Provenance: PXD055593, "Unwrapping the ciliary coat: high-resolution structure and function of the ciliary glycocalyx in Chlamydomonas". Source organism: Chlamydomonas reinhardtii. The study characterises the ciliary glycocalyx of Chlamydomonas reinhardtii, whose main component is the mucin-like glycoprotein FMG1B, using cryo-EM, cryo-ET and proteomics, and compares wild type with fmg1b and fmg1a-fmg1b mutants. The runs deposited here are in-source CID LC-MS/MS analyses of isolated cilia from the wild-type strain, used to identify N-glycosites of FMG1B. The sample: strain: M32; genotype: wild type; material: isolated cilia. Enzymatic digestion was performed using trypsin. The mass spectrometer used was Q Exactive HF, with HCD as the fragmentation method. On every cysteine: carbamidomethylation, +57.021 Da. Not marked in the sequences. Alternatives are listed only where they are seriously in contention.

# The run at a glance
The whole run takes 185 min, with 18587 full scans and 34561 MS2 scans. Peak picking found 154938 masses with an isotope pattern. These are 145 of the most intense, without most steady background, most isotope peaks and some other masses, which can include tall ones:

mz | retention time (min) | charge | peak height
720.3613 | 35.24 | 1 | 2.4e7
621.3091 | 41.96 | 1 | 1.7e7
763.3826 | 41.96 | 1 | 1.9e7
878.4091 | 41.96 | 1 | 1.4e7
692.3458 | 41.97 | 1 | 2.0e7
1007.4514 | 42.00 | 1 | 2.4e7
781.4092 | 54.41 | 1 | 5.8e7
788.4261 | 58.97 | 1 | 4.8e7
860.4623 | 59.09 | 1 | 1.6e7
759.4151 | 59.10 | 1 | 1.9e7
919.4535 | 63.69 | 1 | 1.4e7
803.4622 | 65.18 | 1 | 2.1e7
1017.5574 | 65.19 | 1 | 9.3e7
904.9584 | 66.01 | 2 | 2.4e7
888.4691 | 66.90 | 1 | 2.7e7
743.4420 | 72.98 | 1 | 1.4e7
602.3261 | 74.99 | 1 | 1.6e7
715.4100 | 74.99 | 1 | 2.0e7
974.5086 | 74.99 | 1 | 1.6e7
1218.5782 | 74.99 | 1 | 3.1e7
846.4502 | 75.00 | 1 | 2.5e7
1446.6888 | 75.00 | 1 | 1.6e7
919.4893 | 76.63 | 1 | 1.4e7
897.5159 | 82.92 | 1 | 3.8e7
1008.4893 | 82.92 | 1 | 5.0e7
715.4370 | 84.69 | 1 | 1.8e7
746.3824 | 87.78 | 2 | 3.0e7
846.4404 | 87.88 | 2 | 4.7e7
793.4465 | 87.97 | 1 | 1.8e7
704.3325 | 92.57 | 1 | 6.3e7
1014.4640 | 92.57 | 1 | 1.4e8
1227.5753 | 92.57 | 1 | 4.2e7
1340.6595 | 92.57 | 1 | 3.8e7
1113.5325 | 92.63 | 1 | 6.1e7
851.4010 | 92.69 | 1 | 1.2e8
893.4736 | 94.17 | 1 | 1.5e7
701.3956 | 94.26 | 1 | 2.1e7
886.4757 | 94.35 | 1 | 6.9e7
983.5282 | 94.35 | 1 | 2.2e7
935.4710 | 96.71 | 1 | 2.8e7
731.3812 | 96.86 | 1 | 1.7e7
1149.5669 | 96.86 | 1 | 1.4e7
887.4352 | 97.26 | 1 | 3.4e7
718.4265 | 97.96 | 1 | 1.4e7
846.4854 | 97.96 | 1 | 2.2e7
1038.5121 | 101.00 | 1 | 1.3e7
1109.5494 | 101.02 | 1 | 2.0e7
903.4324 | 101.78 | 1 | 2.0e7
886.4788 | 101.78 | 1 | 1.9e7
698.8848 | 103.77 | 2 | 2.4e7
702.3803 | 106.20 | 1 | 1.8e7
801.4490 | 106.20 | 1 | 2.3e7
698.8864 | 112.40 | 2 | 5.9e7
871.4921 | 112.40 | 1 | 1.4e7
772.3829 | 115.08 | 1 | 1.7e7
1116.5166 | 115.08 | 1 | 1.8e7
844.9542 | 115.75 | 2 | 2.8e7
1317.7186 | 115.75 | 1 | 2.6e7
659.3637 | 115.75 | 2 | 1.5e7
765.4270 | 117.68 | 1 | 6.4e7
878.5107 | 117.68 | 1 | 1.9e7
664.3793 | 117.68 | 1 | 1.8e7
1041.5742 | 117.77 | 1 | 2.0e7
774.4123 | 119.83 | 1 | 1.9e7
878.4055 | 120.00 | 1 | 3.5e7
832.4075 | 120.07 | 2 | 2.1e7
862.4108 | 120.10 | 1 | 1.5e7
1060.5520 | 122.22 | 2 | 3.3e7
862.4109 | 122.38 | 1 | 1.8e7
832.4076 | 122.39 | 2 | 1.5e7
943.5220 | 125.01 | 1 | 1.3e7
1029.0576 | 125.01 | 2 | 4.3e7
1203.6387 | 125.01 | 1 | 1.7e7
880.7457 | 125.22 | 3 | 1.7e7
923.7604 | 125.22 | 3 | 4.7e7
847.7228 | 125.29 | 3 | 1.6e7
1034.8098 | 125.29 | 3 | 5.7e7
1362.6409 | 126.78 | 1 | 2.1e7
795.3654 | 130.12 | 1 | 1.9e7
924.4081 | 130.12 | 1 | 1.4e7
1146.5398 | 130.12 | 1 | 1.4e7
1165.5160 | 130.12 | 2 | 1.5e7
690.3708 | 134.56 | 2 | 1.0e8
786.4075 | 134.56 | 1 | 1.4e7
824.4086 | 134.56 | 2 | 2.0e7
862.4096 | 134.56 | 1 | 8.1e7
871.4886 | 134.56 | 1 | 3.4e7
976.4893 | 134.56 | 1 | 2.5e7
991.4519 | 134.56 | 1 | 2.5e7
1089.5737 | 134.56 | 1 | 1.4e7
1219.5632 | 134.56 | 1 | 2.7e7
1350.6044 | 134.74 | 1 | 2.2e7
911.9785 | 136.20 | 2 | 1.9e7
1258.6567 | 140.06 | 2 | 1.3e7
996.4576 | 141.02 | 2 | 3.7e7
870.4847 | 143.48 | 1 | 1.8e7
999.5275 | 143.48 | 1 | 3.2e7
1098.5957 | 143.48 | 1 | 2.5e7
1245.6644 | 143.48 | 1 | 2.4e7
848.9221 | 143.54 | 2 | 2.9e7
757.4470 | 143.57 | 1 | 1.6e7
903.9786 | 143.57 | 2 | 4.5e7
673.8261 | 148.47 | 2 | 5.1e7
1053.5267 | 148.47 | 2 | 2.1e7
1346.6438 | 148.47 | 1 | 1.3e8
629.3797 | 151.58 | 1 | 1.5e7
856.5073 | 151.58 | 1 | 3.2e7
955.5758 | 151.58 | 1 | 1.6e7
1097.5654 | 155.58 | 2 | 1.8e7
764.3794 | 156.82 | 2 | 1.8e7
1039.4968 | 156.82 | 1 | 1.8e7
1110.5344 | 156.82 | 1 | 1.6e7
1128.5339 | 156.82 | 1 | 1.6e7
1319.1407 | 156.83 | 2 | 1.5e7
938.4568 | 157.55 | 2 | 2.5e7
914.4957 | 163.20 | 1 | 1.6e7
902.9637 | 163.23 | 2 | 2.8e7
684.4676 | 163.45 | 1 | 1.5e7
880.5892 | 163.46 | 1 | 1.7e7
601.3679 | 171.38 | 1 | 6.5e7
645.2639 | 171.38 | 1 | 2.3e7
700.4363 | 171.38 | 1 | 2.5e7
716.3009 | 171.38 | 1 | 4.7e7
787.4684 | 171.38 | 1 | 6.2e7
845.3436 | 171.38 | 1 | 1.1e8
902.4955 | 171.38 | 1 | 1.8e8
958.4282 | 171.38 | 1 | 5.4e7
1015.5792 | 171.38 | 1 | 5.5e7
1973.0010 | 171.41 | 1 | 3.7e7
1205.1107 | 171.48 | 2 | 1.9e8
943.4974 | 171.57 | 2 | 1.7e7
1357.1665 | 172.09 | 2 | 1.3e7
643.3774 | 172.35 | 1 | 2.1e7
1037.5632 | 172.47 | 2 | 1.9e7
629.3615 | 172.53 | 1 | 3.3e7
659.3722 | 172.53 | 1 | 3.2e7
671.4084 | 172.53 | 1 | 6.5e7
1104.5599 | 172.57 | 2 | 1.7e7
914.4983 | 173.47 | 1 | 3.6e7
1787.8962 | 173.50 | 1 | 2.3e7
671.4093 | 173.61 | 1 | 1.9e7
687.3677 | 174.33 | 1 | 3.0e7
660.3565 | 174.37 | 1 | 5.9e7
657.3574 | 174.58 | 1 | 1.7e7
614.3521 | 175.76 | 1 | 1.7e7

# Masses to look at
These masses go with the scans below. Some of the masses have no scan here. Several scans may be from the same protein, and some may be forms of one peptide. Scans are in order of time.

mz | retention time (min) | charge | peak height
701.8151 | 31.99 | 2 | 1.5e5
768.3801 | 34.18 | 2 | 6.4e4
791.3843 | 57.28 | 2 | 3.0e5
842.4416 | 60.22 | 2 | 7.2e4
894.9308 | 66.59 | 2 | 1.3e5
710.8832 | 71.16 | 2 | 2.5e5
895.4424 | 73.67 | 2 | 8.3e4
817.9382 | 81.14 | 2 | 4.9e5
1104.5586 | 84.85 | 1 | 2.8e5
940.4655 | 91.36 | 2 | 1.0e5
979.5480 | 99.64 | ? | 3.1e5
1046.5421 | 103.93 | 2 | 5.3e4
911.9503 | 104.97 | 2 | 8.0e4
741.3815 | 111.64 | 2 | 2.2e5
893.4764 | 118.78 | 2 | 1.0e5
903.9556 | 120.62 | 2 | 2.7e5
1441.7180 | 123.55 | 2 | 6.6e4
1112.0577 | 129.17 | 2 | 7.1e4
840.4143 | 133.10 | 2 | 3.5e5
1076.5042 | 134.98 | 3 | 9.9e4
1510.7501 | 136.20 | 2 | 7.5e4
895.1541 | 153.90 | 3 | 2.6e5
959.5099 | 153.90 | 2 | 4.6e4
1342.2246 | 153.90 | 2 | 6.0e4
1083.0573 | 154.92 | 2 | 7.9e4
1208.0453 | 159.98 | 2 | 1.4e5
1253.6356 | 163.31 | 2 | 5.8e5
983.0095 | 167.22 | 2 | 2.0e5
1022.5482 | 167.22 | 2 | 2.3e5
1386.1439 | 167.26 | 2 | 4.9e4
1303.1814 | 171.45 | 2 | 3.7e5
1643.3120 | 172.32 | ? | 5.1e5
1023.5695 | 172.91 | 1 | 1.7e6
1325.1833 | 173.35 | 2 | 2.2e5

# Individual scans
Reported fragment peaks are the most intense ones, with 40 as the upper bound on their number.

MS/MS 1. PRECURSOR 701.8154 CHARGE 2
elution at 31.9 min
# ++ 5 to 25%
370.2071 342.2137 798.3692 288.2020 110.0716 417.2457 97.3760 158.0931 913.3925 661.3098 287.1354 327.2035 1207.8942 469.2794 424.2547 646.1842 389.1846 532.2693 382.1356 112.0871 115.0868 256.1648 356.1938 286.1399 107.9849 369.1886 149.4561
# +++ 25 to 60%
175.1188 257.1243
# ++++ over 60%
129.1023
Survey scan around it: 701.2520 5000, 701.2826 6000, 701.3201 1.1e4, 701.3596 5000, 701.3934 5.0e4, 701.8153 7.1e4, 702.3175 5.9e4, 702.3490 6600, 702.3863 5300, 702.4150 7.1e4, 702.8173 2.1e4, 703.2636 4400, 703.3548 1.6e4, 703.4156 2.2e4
Annotation:
y1	175.1188
y2	288.2020
y3	417.2457
y4	532.2693
y5	661.3098
y6	798.3692
y7	913.3925
b3	389.1846
y1-NH3	158.0931
int(DHE)	382.1356
imm. H	110.0716
imm. R-NH3	112.0871
Best match: MKETDHEDELR
Conf.: fairly confident
Close rivals: KMETDHEDELR (doubtful)
The order of two neighbouring residues is in doubt.
From: Calmodulin (P04352)

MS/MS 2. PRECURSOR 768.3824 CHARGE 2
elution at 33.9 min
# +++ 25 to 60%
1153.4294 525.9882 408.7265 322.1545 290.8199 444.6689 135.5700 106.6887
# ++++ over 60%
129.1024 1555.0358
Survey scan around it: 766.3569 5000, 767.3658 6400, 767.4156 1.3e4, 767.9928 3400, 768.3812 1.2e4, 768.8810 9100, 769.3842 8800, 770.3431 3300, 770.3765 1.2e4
Annotation: -
Best match: none found

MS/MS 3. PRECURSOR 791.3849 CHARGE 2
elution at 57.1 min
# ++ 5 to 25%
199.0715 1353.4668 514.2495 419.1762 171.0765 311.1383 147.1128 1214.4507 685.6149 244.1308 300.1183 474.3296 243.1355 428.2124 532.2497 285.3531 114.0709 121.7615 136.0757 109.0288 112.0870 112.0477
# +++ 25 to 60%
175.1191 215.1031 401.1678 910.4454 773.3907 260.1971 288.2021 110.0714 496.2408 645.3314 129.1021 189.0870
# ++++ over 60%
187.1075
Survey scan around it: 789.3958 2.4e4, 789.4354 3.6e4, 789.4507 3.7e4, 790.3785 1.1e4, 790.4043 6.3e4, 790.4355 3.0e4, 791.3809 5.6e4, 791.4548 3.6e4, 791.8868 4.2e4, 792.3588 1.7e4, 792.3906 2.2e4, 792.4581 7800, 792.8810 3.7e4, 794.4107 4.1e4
Annotation:
y1	175.1191
y2	288.2021
y5	645.3314
y6	773.3907
y7	910.4454
b2	215.1031
a2	187.1075
int(EL)	243.1355
imm. H	110.0714
imm. R-NH3	112.0870
Best match: DVESLQHQNNELR
Conf.: confident
From: Dynein regulatory complex protein 1 (DRC1, P0DL09)

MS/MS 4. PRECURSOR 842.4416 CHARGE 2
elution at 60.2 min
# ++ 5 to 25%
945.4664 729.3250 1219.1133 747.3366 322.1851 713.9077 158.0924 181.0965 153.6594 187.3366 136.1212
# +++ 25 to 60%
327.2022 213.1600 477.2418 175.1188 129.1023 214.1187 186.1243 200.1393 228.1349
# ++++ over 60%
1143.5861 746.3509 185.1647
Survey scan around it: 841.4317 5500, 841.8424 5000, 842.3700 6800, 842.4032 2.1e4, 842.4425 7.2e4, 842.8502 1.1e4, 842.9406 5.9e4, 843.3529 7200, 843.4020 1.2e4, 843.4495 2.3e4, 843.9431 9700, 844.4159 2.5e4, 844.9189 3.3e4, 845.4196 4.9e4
Annotation:
y1	175.1188
y4	477.2418
y7	746.3509
y9	945.4664
y11	1143.5861
b2	213.1600
b3	327.2022
y1-NH3	158.0924
y7-NH3	729.3250
a2	185.1647
int(NV-CO)	186.1243
int(AK)	200.1393
int(NV)	214.1187
int(IN)	228.1349
Best match: VINVDPTAKPGDNSTR
Conf.: fairly confident
From: Cilia- and flagella-associated protein 299 (CHLRE_11g482200v5, A0A2K3D8T3)

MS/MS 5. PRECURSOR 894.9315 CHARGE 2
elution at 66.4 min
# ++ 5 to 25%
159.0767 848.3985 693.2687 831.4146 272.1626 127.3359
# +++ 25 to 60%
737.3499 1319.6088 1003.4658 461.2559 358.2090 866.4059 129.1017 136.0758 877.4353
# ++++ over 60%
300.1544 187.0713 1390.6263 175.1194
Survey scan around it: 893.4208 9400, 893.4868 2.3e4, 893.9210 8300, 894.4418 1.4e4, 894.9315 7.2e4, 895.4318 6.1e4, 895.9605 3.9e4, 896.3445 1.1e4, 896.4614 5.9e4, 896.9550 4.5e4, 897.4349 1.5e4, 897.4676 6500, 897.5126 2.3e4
Annotation:
y1	175.1194
y6	737.3499
y7	866.4059
y8	1003.4658
y11	1319.6088
y12	1390.6263
b2	187.0713
b3	300.1544
y7-H2O	848.3985
a2	159.0767
a3	272.1626
imm. Y	136.0758
Best match: DALVASTQHEAEYAQR
Conf.: confident
From: Uncharacterized protein (CHLRE_04g225200v5, A0A2K3DUK2)

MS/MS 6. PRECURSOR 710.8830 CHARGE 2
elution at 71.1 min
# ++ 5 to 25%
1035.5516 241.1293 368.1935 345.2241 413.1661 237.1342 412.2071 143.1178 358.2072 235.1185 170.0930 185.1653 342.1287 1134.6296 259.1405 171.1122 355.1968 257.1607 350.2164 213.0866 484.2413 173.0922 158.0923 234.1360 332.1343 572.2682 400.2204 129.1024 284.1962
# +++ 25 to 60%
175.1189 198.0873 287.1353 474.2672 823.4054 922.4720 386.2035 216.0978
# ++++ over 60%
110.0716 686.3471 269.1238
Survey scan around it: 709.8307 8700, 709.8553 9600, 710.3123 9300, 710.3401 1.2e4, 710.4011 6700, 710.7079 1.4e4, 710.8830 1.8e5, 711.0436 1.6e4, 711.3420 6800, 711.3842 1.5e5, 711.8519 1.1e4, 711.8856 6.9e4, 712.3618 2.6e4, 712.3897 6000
Annotation:
y1	175.1189
y3	345.2241
y4	474.2672
y6	686.3471
y7	823.4054
y7^2	412.2071
y8	922.4720
y9	1035.5516
y10	1134.6296
b3	216.0978
b4	287.1353
b5	386.2035
y1-NH3	158.0923
y2-NH3	257.1607
y5-NH3	572.2682
b3-H2O	198.0873
b4-H2O	269.1238
b5-H2O	368.1935
a4	259.1405
a5	358.2072
int(AV-CO)	143.1178
int(AV)	171.1122
int(TA)	173.0922
int(PD)	213.0866
int(HP)	235.1185
int(VH)	237.1342
int(AVL)	284.1962
int(PDE)	342.1287
int(LVH)	350.2164
int(PDEA)	413.1661
imm. H	110.0716
Best match: GGTAVLVHPDEAVR
Conf.: confident
From: Dynein regulatory complex protein 1 (DRC1, P0DL09)

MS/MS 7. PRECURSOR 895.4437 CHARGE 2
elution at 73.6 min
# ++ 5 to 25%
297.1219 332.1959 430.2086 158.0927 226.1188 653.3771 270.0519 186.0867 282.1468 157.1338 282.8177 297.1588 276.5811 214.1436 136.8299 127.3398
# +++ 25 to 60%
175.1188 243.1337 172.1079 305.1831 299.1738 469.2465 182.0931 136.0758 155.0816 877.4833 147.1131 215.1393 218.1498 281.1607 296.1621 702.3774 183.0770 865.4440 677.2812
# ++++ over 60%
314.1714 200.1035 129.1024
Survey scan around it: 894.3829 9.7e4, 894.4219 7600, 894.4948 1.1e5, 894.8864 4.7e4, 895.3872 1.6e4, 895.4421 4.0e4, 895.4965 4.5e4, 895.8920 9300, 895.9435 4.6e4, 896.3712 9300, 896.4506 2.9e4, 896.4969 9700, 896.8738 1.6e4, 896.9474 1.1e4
Annotation:
y1	147.1131
y3	332.1959
y6	702.3774
y7	865.4440
b2	200.1035
b3	299.1738
y1-H2O	129.1024
b2-H2O	182.0931
b2-NH3	183.0770
b3-H2O	281.1607
b3-NH3	282.1468
a2	172.1079
imm. Y	136.0758
Best match: QAVAQGPGSEYLEQGQK
Conf.: fairly confident
From: Uncharacterized protein (CHLRE_04g225200v5, A0A2K3DUK2)

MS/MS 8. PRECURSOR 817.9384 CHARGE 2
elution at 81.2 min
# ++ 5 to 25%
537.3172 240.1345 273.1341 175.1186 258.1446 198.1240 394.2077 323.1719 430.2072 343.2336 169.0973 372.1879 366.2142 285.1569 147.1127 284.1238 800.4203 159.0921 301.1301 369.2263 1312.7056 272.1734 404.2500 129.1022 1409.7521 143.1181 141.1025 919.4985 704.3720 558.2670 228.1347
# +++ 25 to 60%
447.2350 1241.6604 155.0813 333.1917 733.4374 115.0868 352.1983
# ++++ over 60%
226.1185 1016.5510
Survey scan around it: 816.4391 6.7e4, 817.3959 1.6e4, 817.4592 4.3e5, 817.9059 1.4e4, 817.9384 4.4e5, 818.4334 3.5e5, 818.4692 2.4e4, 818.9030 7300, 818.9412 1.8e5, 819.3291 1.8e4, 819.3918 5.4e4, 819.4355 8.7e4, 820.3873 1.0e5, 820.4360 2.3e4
Annotation:
y1	175.1186
y2	272.1734
y3	369.2263
y5	537.3172
y7	733.4374
y9	919.4985
y10	1016.5510
y12	1241.6604
y13	1312.7056
y14	1409.7521
b2	155.0813
b3	226.1185
b4	323.1719
b5	394.2077
y3-NH3	352.1983
a3	198.1240
a5	366.2142
int(AP-CO)	141.1025
int(AP)	169.0973
int(APA)	240.1345
int(PGE)	284.1238
Best match: PGAPAPQPGEPVPAPPR
Conf.: confident
From: adenylate kinase (CHLRE_06g249900v5, A8HYW3)

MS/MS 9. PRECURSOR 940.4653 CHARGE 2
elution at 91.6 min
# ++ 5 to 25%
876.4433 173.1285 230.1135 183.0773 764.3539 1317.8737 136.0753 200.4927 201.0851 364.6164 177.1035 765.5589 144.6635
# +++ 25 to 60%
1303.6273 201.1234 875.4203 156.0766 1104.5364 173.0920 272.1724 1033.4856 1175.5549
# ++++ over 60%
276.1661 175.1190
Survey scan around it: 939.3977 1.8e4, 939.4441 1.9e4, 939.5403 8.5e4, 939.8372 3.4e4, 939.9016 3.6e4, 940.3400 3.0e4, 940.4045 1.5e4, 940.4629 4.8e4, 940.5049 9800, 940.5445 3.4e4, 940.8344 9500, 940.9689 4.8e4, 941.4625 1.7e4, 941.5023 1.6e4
Annotation:
y1	175.1190
y2	276.1661
y9	875.4203
y11	1033.4856
y12	1104.5364
y13	1175.5549
y15	1303.6273
b2	201.1234
a2	173.1285
int(TA)	173.0920
int(TAG)	230.1135
Best match: SLGFTAGAAASAPASAASDTR
Conf.: fairly confident
From: SRCR domain-containing protein (CHLRE_05g240700v5, A0A2K3DT68)

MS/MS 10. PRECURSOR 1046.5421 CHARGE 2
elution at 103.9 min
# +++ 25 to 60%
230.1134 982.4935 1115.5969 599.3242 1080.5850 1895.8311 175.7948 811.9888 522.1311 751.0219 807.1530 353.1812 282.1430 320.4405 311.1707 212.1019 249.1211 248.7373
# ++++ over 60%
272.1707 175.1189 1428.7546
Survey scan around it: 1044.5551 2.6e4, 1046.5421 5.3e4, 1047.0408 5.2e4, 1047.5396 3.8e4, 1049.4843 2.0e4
Annotation:
y1	175.1189
y2	272.1707
y5	599.3242
y10	1115.5969
y13	1428.7546
y18^2	982.4935
b3	230.1134
b3-H2O	212.1019
b4-H2O	311.1707
int(TF)	249.1211
Best match: AGTVSTFGQQSLSTKPTEPR
Conf.: fairly confident
From: Uncharacterized protein (CHLRE_12g517050v5, A8J6A9)

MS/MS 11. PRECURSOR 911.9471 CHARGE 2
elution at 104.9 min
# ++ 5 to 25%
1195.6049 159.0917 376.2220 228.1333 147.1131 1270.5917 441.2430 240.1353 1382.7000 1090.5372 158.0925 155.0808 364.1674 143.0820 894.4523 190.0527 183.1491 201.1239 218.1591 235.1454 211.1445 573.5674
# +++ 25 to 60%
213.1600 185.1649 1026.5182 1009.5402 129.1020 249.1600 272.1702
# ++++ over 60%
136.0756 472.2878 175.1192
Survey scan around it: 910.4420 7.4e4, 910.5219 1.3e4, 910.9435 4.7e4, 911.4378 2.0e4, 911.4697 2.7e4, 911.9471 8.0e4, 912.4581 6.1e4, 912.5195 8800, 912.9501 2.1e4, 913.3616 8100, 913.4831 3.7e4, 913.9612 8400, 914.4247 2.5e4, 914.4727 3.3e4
Annotation:
y1	175.1192
y4	472.2878
b2	213.1600
b3	376.2220
y1-NH3	158.0925
y10-CH4SO	1026.5182
y12-CH4SO	1270.5917
a2	185.1649
int(PI-CO)	183.1491
int(IS)	201.1239
int(PI)	211.1445
imm. Y	136.0756
Best match: IVYLDEPTTGM(+15.99)DPISR
Conf.: fairly confident
From: ABC transporter domain-containing protein (CHLRE_14g613950v5, A0A2K3CXF5)

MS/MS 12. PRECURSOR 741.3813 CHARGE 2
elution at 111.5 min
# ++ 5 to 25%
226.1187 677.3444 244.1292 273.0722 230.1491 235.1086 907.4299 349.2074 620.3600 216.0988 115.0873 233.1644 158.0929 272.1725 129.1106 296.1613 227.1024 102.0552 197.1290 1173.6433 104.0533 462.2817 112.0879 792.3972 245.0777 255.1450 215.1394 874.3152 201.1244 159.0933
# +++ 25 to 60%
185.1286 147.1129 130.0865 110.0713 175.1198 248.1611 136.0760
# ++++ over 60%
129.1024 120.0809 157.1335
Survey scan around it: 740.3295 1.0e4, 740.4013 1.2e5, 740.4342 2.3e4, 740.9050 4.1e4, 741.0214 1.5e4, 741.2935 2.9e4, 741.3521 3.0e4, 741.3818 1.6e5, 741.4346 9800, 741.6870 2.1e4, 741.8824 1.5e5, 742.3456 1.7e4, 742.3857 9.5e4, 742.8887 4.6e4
Annotation:
y1	147.1129
y2	248.1611
y3	349.2074
y6	620.3600
y8	792.3972
y9	907.4299
b2	185.1286
y1-H2O	129.1024
y1-NH3	130.0865
y2-H2O	230.1491
a2	157.1335
int(TI-H2O)	197.1290
int(TI)	215.1394
int(DK)	244.1292
imm. F	120.0809
Best match: ALFDKDGDGTITTK
Conf.: confident
From: Calmodulin (P04352)

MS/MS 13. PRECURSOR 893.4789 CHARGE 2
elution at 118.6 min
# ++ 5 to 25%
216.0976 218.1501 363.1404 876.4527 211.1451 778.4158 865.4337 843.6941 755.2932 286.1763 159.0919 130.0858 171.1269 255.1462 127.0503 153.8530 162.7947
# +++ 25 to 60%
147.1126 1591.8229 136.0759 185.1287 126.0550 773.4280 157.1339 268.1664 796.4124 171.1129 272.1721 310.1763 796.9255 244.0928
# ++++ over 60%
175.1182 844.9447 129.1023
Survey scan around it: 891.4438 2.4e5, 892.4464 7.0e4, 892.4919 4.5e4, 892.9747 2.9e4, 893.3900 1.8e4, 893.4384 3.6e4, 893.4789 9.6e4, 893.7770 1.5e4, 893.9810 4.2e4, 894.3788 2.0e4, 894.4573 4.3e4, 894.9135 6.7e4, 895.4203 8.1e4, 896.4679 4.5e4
Annotation: -
Best match: unknown

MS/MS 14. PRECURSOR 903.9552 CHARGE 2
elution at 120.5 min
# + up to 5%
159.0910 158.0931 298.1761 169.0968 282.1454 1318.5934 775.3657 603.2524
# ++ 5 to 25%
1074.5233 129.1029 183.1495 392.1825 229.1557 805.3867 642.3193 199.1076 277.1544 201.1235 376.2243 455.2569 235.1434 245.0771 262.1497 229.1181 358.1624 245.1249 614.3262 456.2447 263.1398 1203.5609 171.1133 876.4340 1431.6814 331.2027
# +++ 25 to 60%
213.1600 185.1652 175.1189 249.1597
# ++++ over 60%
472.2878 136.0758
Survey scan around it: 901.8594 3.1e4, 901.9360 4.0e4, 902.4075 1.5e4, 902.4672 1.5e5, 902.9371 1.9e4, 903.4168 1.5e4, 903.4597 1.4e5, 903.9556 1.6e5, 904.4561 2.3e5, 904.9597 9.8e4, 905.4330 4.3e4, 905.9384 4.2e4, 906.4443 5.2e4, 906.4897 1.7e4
Relative to scan 11, this peptide measures about 15.98 Da lighter. Recurring here: that scan's b2, b3, y1 and y4.
Annotation:
y1	175.1189
y2	262.1497
y4	472.2878
y7	775.3657
y8	876.4340
y10	1074.5233
y11	1203.5609
y12	1318.5934
y13	1431.6814
b2	213.1600
b3	376.2243
y1-NH3	158.0931
y2-NH3	245.1249
y4-NH3	455.2569
a2	185.1652
int(PT-CO)	171.1133
int(PT)	199.1076
int(IS)	201.1235
int(LD)	229.1181
int(VY-CO)	235.1434
int(DE)	245.0771
int(YL-CO)	249.1597
int(VY)	263.1398
int(YL)	277.1544
int(PIS)	298.1761
int(LDE)	358.1624
int(YLD)	392.1825
imm. Y	136.0758
Best match: IVYLDEPTTGMDPISR
Conf.: confident
From: ABC transporter domain-containing protein (CHLRE_14g613950v5, A0A2K3CXF5)

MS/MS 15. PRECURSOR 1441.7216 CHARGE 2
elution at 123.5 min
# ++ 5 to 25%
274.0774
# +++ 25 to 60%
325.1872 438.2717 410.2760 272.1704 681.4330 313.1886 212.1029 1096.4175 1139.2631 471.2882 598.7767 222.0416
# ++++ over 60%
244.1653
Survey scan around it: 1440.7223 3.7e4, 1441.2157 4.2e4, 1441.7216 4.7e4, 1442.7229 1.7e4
Annotation:
y2	244.1653
y5	471.2882
y7	681.4330
b3	313.1886
int(PIGG)	325.1872
int(PIGGI)	438.2717
Best match: ALQANDSNNTDFQNVPNPTASPIGGIPK picked at isotope +2
Conf.: tentative
From: ABC transporter domain-containing protein (CHLRE_14g613950v5, A0A2K3CXF5), if the peptide is right

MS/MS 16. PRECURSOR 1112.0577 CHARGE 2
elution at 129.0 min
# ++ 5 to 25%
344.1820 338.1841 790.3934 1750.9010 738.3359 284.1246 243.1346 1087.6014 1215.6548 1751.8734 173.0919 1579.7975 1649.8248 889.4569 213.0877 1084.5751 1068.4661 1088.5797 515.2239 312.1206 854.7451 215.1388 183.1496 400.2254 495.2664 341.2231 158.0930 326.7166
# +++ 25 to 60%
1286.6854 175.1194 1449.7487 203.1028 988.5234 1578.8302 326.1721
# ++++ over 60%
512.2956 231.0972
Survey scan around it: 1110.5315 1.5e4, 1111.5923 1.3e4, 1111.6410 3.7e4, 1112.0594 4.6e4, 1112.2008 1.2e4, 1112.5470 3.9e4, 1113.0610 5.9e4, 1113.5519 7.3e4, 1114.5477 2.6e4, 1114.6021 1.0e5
Annotation:
y1	175.1194
y4	512.2956
y6	790.3934
y7	889.4569
y8	988.5234
y9	1087.6014
y10	1215.6548
y11	1286.6854
y12	1449.7487
y14	1649.8248
y15	1750.9010
b2	231.0972
b3	344.1820
y1-NH3	158.0930
y4-NH3	495.2664
b2-H2O	213.0877
b3-H2O	326.1721
a2	203.1028
int(TA)	173.0919
int(EL-CO)	215.1388
int(EL)	243.1346
int(HVT)	338.1841
int(VYDH)	515.2239
Best match: TELETAEYAQVVVYDHVTR
Conf.: confident
From: Cilia- and flagella-associated protein 299 (CHLRE_11g482200v5, A0A2K3D8T3)

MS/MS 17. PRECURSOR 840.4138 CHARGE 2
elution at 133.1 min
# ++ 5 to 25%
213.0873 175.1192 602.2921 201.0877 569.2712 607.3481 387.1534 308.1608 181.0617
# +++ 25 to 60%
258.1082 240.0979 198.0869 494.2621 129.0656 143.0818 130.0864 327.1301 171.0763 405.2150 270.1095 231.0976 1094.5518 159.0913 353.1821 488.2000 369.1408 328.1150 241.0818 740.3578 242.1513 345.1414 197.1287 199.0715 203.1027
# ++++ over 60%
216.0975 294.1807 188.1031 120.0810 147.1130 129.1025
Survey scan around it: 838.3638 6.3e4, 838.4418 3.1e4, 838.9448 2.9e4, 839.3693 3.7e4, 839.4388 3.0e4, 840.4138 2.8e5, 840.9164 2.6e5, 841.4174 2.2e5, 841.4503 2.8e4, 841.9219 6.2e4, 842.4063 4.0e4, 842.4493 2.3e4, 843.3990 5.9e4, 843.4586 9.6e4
Annotation:
y1	147.1130
y2	294.1807
y4	494.2621
y5	607.3481
y9	1094.5518
b2	216.0975
b3	345.1414
y1-H2O	129.1025
y1-NH3	130.0864
y3-H2O	405.2150
b2-H2O	198.0869
b2-NH3	199.0715
b3-H2O	327.1301
b3-NH3	328.1150
a2	188.1031
int(AE)	201.0877
int(TE-CO)	203.1027
int(TE-H2O)	213.0873
int(TE)	231.0976
int(EQ-H2O)	240.0979
int(QL)	242.1513
int(EQ)	258.1082
int(EEQ-H2O)	369.1408
int(EEQ)	387.1534
int(TEEQ)	488.2000
imm. F	120.0810
Best match: NTEQLTEEQIAEFK
Conf.: confident
From: Calmodulin (P04352)

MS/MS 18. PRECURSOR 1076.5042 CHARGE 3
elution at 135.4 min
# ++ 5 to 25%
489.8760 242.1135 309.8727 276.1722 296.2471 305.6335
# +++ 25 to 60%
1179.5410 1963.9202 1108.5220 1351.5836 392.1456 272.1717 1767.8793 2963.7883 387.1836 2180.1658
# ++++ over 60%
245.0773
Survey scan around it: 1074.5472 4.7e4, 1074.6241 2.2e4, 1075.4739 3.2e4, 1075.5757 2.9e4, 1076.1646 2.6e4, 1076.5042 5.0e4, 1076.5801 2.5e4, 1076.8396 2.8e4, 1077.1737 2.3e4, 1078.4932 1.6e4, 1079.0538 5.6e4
Annotation:
y10	1108.5220
y11	1179.5410
y13	1351.5836
b2	245.0773
b3	392.1456
int(SPG)	242.1135
int(FK)	276.1722
Best match: DEFATPSPGSFKPASGWIGDAPTYSFHGGSR picked at isotope +1
Conf.: tentative
From: Uncharacterized protein (CHLRE_12g517050v5, A8J6A9), if the peptide is right

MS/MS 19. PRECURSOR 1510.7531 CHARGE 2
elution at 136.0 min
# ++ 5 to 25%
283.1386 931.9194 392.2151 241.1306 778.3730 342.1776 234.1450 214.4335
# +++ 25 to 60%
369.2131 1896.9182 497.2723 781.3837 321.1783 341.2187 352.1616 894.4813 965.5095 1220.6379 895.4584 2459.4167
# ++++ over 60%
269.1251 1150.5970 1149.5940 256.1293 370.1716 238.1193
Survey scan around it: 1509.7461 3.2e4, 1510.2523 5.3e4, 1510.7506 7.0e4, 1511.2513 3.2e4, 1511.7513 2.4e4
Annotation:
y2	234.1450
y3	321.1783
y4	392.2151
y7	781.3837
y8	894.4813
y9	965.5095
y11	1149.5940
b13	1220.6379
b9-NH3	778.3730
int(PSA-H2O)	238.1193
int(PSA)	256.1293
int(PGN)	269.1251
int(PGAG)	283.1386
int(PSAL)	369.2131
int(PGNT)	370.1716
int(PSALQ)	497.2723
y11 isotope	1150.5970
Best match: GLPGNTPSALQSPGAGTYEAPSALFNQASSK picked at isotope +2
Conf.: tentative
Close rivals: GLPGN(+0.98)TPSALQSPGAGTYEAPSALFNQASSK picked at isotope +1 (tentative)
A deamidated peptide is hard to tell from a heavier isotope of the unmodified one.
From: Uncharacterized protein (CHLRE_12g517050v5, A8J6A9)

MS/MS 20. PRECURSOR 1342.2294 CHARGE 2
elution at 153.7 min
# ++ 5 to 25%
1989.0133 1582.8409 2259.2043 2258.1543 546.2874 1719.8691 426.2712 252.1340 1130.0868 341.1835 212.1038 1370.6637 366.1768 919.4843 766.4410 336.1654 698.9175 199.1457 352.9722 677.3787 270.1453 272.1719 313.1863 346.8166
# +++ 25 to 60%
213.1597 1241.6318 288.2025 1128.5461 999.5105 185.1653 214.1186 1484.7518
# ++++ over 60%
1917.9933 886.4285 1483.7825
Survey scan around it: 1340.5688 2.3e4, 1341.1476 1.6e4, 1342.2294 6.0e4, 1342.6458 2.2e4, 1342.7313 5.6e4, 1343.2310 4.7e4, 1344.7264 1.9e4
Annotation:
y2	288.2025
y4	546.2874
y8	886.4285
y9	999.5105
y10	1128.5461
y11	1241.6318
y12	1370.6637
y13	1483.7825
y14	1582.8409
y15	1719.8691
y17	1917.9933
y18	1989.0133
y21	2258.1543
b2	213.1597
b4	426.2712
b8	766.4410
a2	185.1653
int(VV)	199.1457
int(NP)	212.1038
int(VN)	214.1186
int(PAT-H2O)	252.1340
int(PAT)	270.1453
int(VVN)	313.1863
int(PTH)	336.1654
int(PATA)	341.1835
Best match: LVVNPATAPTHVLELELPGGEEELR
Conf.: confident
From: adenylate kinase (CHLRE_06g249900v5, A8HYW3)

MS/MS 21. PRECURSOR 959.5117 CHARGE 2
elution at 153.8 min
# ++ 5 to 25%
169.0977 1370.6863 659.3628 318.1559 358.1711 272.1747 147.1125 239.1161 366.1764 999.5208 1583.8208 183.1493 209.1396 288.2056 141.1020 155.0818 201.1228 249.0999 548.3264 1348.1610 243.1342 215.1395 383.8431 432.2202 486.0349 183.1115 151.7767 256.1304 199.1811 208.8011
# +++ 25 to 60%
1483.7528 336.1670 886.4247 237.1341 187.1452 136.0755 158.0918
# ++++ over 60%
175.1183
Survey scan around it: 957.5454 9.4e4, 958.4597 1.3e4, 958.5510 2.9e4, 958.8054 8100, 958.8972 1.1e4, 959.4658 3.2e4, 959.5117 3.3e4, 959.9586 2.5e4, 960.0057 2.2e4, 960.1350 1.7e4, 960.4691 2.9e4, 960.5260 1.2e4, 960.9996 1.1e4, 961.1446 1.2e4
Against scan 20, the neutral mass is about 765.44 Da lighter. The two peak together, so the shorter may have broken off the longer in the ion source. Shared peaks include scan 20's y2, y8, y9, y12 and y13.
Annotation:
y1	175.1183
y2	288.2056
y8	886.4247
y9	999.5208
y12	1370.6863
y13	1483.7528
b3	336.1670
b5	548.3264
y1-NH3	158.0918
b3-H2O	318.1559
b6-H2O	659.3628
int(PG)	155.0818
int(HV-CO)	209.1396
int(LE-CO)	215.1395
int(HV)	237.1341
int(TH)	239.1161
int(LE)	243.1342
Best match: PTHVLELELPGGEEELR
Conf.: fairly confident
From: adenylate kinase (CHLRE_06g249900v5, A8HYW3)

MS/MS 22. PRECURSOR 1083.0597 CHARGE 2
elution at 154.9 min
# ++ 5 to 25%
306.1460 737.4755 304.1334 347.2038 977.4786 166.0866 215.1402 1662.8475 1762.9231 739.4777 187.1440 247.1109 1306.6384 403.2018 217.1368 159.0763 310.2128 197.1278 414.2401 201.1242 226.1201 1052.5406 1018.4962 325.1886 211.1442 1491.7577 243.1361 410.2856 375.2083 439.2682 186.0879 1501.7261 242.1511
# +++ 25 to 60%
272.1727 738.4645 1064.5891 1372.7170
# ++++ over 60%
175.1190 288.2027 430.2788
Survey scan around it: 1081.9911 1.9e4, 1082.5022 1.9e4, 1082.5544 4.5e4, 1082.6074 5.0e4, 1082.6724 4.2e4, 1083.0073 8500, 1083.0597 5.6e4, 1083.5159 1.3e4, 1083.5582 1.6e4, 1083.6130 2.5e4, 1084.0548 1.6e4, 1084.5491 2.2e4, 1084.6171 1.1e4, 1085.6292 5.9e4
Annotation:
y1	175.1190
y3	347.2038
y11	977.4786
y14	1306.6384
y18	1662.8475
b2	247.1109
b3	304.1334
b4	403.2018
a4	375.2083
int(VAA)	242.1511
Best match: VM(+15.99)GVVTAALTEVAAATGGSDTAR picked at isotope +1
Conf.: leaning
From: adenylate kinase (CHLRE_06g249900v5, A8HYW3), if the peptide is right

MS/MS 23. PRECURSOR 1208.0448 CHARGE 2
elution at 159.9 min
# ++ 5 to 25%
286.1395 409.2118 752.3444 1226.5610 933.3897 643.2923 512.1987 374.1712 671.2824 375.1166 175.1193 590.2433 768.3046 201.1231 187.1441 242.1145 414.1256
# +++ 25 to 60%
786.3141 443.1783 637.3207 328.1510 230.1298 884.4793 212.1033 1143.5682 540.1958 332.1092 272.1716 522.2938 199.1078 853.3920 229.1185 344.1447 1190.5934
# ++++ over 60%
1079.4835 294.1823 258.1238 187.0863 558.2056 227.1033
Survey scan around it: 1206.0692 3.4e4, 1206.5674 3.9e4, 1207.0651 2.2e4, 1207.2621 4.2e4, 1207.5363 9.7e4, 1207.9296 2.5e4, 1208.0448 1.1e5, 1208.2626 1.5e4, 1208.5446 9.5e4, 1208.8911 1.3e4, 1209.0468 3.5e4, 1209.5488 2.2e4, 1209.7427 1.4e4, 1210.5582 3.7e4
Annotation:
y2	294.1823
y3	409.2118
y4	522.2938
y5	637.3207
y6	752.3444
y7	853.3920
y9	1079.4835
y10	1226.5610
b2	258.1238
a2	230.1298
int(DGL)	286.1395
int(PET)	328.1510
int(TDD)	332.1092
int(DDL)	344.1447
int(FPE)	374.1712
int(DSGD)	375.1166
int(PETD)	443.1783
int(PETDD)	558.2056
Best match: AWTGDSGDDGLLFPETDDLDFK picked at isotope +1
Conf.: fairly confident
From: Uncharacterized protein (CHLRE_03g212305v5, A0A2K3DZW8)

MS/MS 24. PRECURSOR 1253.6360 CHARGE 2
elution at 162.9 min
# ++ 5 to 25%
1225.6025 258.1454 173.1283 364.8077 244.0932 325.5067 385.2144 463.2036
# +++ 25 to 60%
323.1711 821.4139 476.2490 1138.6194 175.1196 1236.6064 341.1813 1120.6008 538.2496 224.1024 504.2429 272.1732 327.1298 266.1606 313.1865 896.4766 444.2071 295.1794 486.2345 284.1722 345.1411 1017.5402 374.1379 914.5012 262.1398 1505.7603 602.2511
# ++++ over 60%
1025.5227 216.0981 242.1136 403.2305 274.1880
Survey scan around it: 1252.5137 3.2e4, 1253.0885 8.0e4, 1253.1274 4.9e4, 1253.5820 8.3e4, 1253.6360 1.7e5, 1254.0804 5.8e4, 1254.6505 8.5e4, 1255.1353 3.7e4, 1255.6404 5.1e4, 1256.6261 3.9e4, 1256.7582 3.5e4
Annotation: -
Best match: not identified

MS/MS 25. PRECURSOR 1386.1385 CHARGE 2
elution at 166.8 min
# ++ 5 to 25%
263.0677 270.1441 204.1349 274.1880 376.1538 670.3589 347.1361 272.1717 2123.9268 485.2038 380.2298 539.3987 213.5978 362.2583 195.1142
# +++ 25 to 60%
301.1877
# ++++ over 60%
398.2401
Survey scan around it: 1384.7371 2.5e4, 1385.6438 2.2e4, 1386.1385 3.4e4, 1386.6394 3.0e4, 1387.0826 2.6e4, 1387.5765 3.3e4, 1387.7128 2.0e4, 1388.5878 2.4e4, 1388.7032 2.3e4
Annotation:
y2	204.1349
y3	301.1877
y4	398.2401
y7	670.3589
b3	376.1538
y4-H2O	380.2298
int(PP)	195.1142
int(DM(+15.99))	263.0677
int(M(+15.99)AQ)	347.1361
Best match: LDM(+15.99)AQDWATTNTLDFFDVSANPPGK picked at isotope +1
Conf.: doubtful
Close rivals: LDM(+15.99)AQDWATTN(+0.98)TLDFFDVSANPPGK (doubtful); LDM(+15.99)AQ(+0.98)DWATTNTLDFFDVSANPPGK (doubtful)
A deamidated peptide is hard to tell from a heavier isotope of the unmodified one.
From: Intraflagellar transport protein 27 (IFT27, A8HN58), if the peptide is right

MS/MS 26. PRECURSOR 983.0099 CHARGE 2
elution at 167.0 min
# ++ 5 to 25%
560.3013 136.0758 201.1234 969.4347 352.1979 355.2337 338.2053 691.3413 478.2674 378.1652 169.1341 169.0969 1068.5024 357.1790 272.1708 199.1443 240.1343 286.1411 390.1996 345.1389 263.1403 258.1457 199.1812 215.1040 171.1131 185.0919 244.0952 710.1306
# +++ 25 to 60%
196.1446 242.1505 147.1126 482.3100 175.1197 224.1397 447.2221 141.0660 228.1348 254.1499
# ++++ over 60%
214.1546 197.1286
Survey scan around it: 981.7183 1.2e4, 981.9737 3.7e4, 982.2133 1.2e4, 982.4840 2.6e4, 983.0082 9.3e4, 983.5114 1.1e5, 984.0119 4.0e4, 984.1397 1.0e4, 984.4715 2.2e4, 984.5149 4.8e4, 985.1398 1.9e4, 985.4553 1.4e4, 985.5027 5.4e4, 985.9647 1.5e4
Annotation:
y1	147.1126
y3	390.1996
y4	447.2221
y5	560.3013
y6	691.3413
y8	969.4347
y9	1068.5024
b2	242.1505
b3	355.2337
y2-H2O	258.1457
b2-H2O	224.1397
b3-NH3	338.2053
a2	214.1546
int(LG)	171.1131
int(VV)	199.1443
int(DV)	215.1040
int(VY)	263.1403
int(ADV)	286.1411
int(GTAD)	345.1389
int(VYD)	378.1652
imm. Y	136.0758
Best match: QLLGTADVVVYDMLGNEK
Conf.: confident
From: adenylate kinase (CHLRE_06g249900v5, A8HYW3)

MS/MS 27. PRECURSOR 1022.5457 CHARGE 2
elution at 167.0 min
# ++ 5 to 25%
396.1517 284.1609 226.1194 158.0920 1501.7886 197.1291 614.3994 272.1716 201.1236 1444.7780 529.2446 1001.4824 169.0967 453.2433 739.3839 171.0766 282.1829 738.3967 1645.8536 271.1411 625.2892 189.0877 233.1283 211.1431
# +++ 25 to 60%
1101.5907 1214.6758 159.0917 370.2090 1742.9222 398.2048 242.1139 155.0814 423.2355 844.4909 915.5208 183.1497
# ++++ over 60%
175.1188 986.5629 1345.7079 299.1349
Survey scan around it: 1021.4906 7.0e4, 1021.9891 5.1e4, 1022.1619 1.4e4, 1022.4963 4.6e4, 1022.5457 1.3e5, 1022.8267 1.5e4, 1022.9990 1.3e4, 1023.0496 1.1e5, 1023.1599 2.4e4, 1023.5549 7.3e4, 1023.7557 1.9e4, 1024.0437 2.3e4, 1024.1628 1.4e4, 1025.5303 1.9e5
Annotation:
y1	175.1188
y6	614.3994
y8	844.4909
y9	915.5208
y10	986.5629
y11	1101.5907
y12	1214.6758
y13	1345.7079
y14	1444.7780
y15	1501.7886
y17	1645.8536
y18	1742.9222
b2	189.0877
y1-NH3	158.0920
b2-H2O	171.0766
b3-H2O	284.1609
int(PG)	155.0814
int(IP-CO)	183.1497
int(IP)	211.1431
int(PGS)	242.1139
int(PGSG)	299.1349
int(PGSGV)	398.2048
int(PGSGVM)	529.2446
Best match: STIPGSGVMLDAATEAAIIAR
Conf.: confident
From: Uncharacterized protein (CHLRE_15g640000v5, A0A2K3CWN0)

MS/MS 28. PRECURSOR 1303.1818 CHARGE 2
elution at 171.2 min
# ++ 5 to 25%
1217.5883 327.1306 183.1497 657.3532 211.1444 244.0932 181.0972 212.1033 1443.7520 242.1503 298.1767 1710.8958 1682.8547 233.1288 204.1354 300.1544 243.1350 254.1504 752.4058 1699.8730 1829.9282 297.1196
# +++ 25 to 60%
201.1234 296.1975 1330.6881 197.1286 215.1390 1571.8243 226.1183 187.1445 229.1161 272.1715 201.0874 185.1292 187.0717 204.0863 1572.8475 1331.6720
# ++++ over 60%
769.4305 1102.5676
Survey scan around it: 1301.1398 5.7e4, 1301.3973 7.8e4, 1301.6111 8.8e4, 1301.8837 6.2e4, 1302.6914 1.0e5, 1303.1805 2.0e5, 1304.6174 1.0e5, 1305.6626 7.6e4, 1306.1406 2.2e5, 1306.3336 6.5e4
Annotation:
y8	769.4305
y11	1102.5676
y12	1217.5883
y13	1330.6881
y14	1443.7520
y16	1571.8243
y17	1699.8730
b2	201.1234
y8-NH3	752.4058
y17-NH3	1682.8547
b3-H2O	296.1975
int(PGA)	226.1183
int(GAI)	242.1503
int(VEA)	300.1544
Best match: LSLVEAYEQGAILDTTMPGAANLAR picked at isotope +1
Conf.: fairly confident
From: Uncharacterized protein (CHLRE_04g225200v5, A0A2K3DUK2)

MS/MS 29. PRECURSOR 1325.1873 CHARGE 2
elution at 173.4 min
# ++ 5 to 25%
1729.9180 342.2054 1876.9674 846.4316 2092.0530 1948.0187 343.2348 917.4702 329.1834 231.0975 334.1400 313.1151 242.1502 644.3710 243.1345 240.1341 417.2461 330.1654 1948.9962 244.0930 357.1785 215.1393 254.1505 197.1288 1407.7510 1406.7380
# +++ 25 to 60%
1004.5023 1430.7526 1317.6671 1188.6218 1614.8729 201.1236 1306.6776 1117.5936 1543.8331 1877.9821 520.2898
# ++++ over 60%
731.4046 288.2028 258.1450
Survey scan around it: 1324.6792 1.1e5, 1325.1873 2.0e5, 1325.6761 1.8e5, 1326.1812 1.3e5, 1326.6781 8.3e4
Annotation:
y2	288.2028
y3	417.2461
y5	644.3710
y6	731.4046
y7	846.4316
y8	917.4702
y9	1004.5023
y10	1117.5936
y11	1188.6218
y12	1317.6671
y13	1430.7526
y14	1543.8331
y15	1614.8729
y17	1876.9674
y18	1948.0187
y20	2092.0530
b2	201.1236
b3	258.1450
b3-H2O	240.1341
int(LE-CO)	215.1393
int(GIA)	242.1502
int(LE)	243.1345
int(ADG)	244.0930
int(AFD)	334.1400
int(NIE)	357.1785
y17 isotope	1877.9821
Best match: SLGIADGSAFDALLEALSADSNIELR picked at isotope +1
Conf.: confident
From: Dynein regulatory complex protein 1 (DRC1, P0DL09)

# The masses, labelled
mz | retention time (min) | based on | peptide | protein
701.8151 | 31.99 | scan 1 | MKETDHEDELR | Calmodulin (P04352)
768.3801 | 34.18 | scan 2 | unassigned | -
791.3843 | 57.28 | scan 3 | DVESLQHQNNELR | DRC1
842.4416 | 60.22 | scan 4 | VINVDPTAKPGDNSTR | Cilia- and flagella-associated protein 299 (A0A2K3D8T3)
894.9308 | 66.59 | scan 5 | DALVASTQHEAEYAQR | Uncharacterized protein (A0A2K3DUK2)
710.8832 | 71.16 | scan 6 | GGTAVLVHPDEAVR | DRC1
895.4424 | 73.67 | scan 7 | QAVAQGPGSEYLEQGQK | Uncharacterized protein (A0A2K3DUK2)
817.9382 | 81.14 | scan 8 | PGAPAPQPGEPVPAPPR | adenylate kinase (A8HYW3)
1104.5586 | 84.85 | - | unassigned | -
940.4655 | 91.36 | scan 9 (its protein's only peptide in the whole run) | SLGFTAGAAASAPASAASDTR | SRCR domain-containing protein (A0A2K3DT68) (rests on one peptide)
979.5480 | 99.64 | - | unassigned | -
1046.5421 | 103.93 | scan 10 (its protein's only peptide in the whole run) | AGTVSTFGQQSLSTKPTEPR | Uncharacterized protein (A8J6A9) (rests on one peptide)
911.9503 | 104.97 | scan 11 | IVYLDEPTTGM(+15.99)DPISR | ABC transporter domain-containing protein (A0A2K3CXF5)
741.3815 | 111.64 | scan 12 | ALFDKDGDGTITTK | Calmodulin (P04352)
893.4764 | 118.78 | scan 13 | unassigned | -
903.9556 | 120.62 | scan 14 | IVYLDEPTTGMDPISR | ABC transporter domain-containing protein (A0A2K3CXF5)
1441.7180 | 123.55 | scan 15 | ALQANDSNNTDFQNVPNPTASPIGGIPK picked at isotope +2 (only a guess) | ABC transporter domain-containing protein (A0A2K3CXF5), if the peptide is right
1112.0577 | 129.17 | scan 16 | TELETAEYAQVVVYDHVTR | Cilia- and flagella-associated protein 299 (A0A2K3D8T3)
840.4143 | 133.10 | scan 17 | NTEQLTEEQIAEFK | Calmodulin (P04352)
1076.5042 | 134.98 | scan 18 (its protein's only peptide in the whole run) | DEFATPSPGSFKPASGWIGDAPTYSFHGGSR picked at isotope +1 (uncertain) | Uncharacterized protein (A8J6A9), if the peptide is right (rests on one peptide)
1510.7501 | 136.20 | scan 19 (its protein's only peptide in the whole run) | GLPGNTPSALQSPGAGTYEAPSALFNQASSK picked at isotope +2 (uncertain) | Uncharacterized protein (A8J6A9) (rests on one peptide)
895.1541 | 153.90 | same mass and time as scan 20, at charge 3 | LVVNPATAPTHVLELELPGGEEELR | adenylate kinase (A8HYW3)
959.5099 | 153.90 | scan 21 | PTHVLELELPGGEEELR | adenylate kinase (A8HYW3)
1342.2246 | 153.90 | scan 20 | LVVNPATAPTHVLELELPGGEEELR | adenylate kinase (A8HYW3)
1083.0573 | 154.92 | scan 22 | VM(+15.99)GVVTAALTEVAAATGGSDTAR picked at isotope +1 (uncertain) | adenylate kinase (A8HYW3), if the peptide is right
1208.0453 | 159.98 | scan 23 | AWTGDSGDDGLLFPETDDLDFK picked at isotope +1 | Uncharacterized protein (A0A2K3DZW8)
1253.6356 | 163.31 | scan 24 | unassigned | -
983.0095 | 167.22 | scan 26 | QLLGTADVVVYDMLGNEK | adenylate kinase (A8HYW3)
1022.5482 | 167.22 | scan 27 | STIPGSGVMLDAATEAAIIAR | Uncharacterized protein (A0A2K3CWN0)
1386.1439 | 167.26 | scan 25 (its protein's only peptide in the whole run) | LDM(+15.99)AQDWATTNTLDFFDVSANPPGK picked at isotope +1 (only a guess) | IFT27, if the peptide is right (rests on one peptide)
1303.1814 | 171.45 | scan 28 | LSLVEAYEQGAILDTTMPGAANLAR picked at isotope +1 | Uncharacterized protein (A0A2K3DUK2)
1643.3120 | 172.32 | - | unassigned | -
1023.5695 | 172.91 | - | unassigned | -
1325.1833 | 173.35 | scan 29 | SLGIADGSAFDALLEALSADSNIELR picked at isotope +1 | DRC1

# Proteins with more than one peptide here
- Scans 1, 12 and 17: 3 peptides of Calmodulin (P04352). These scans cover residues 4-17, 21-34 and 80-90 of its 163 residues.
- Scans 3, 6 and 29: 3 peptides of Dynein regulatory complex protein 1 (DRC1, P0DL09). These scans cover residues 519-544, 564-577 and 663-675 of its 698 residues.
- Scans 4 and 16: 2 peptides of Cilia- and flagella-associated protein 299 (CHLRE_11g482200v5, A0A2K3D8T3). These scans cover residues 200-234 of its 237 residues.
- Scans 5, 7 and 28: 3 peptides of Uncharacterized protein (CHLRE_04g225200v5, A0A2K3DUK2). These scans cover residues 501-516, 864-880 and 974-998 of its 1268 residues.
- Scans 8, 20, 21 and 26: 4 peptides of adenylate kinase (CHLRE_06g249900v5, A8HYW3). These scans cover residues 63-80, 300-316 and 772-796 of its 1264 residues. Scan 22 may belong here too.
- Scans 10 and 19: 2 peptides of Uncharacterized protein (CHLRE_12g517050v5, A8J6A9). These scans cover residues 6-25 and 192-222 of its 310 residues. Scan 18 may belong here too.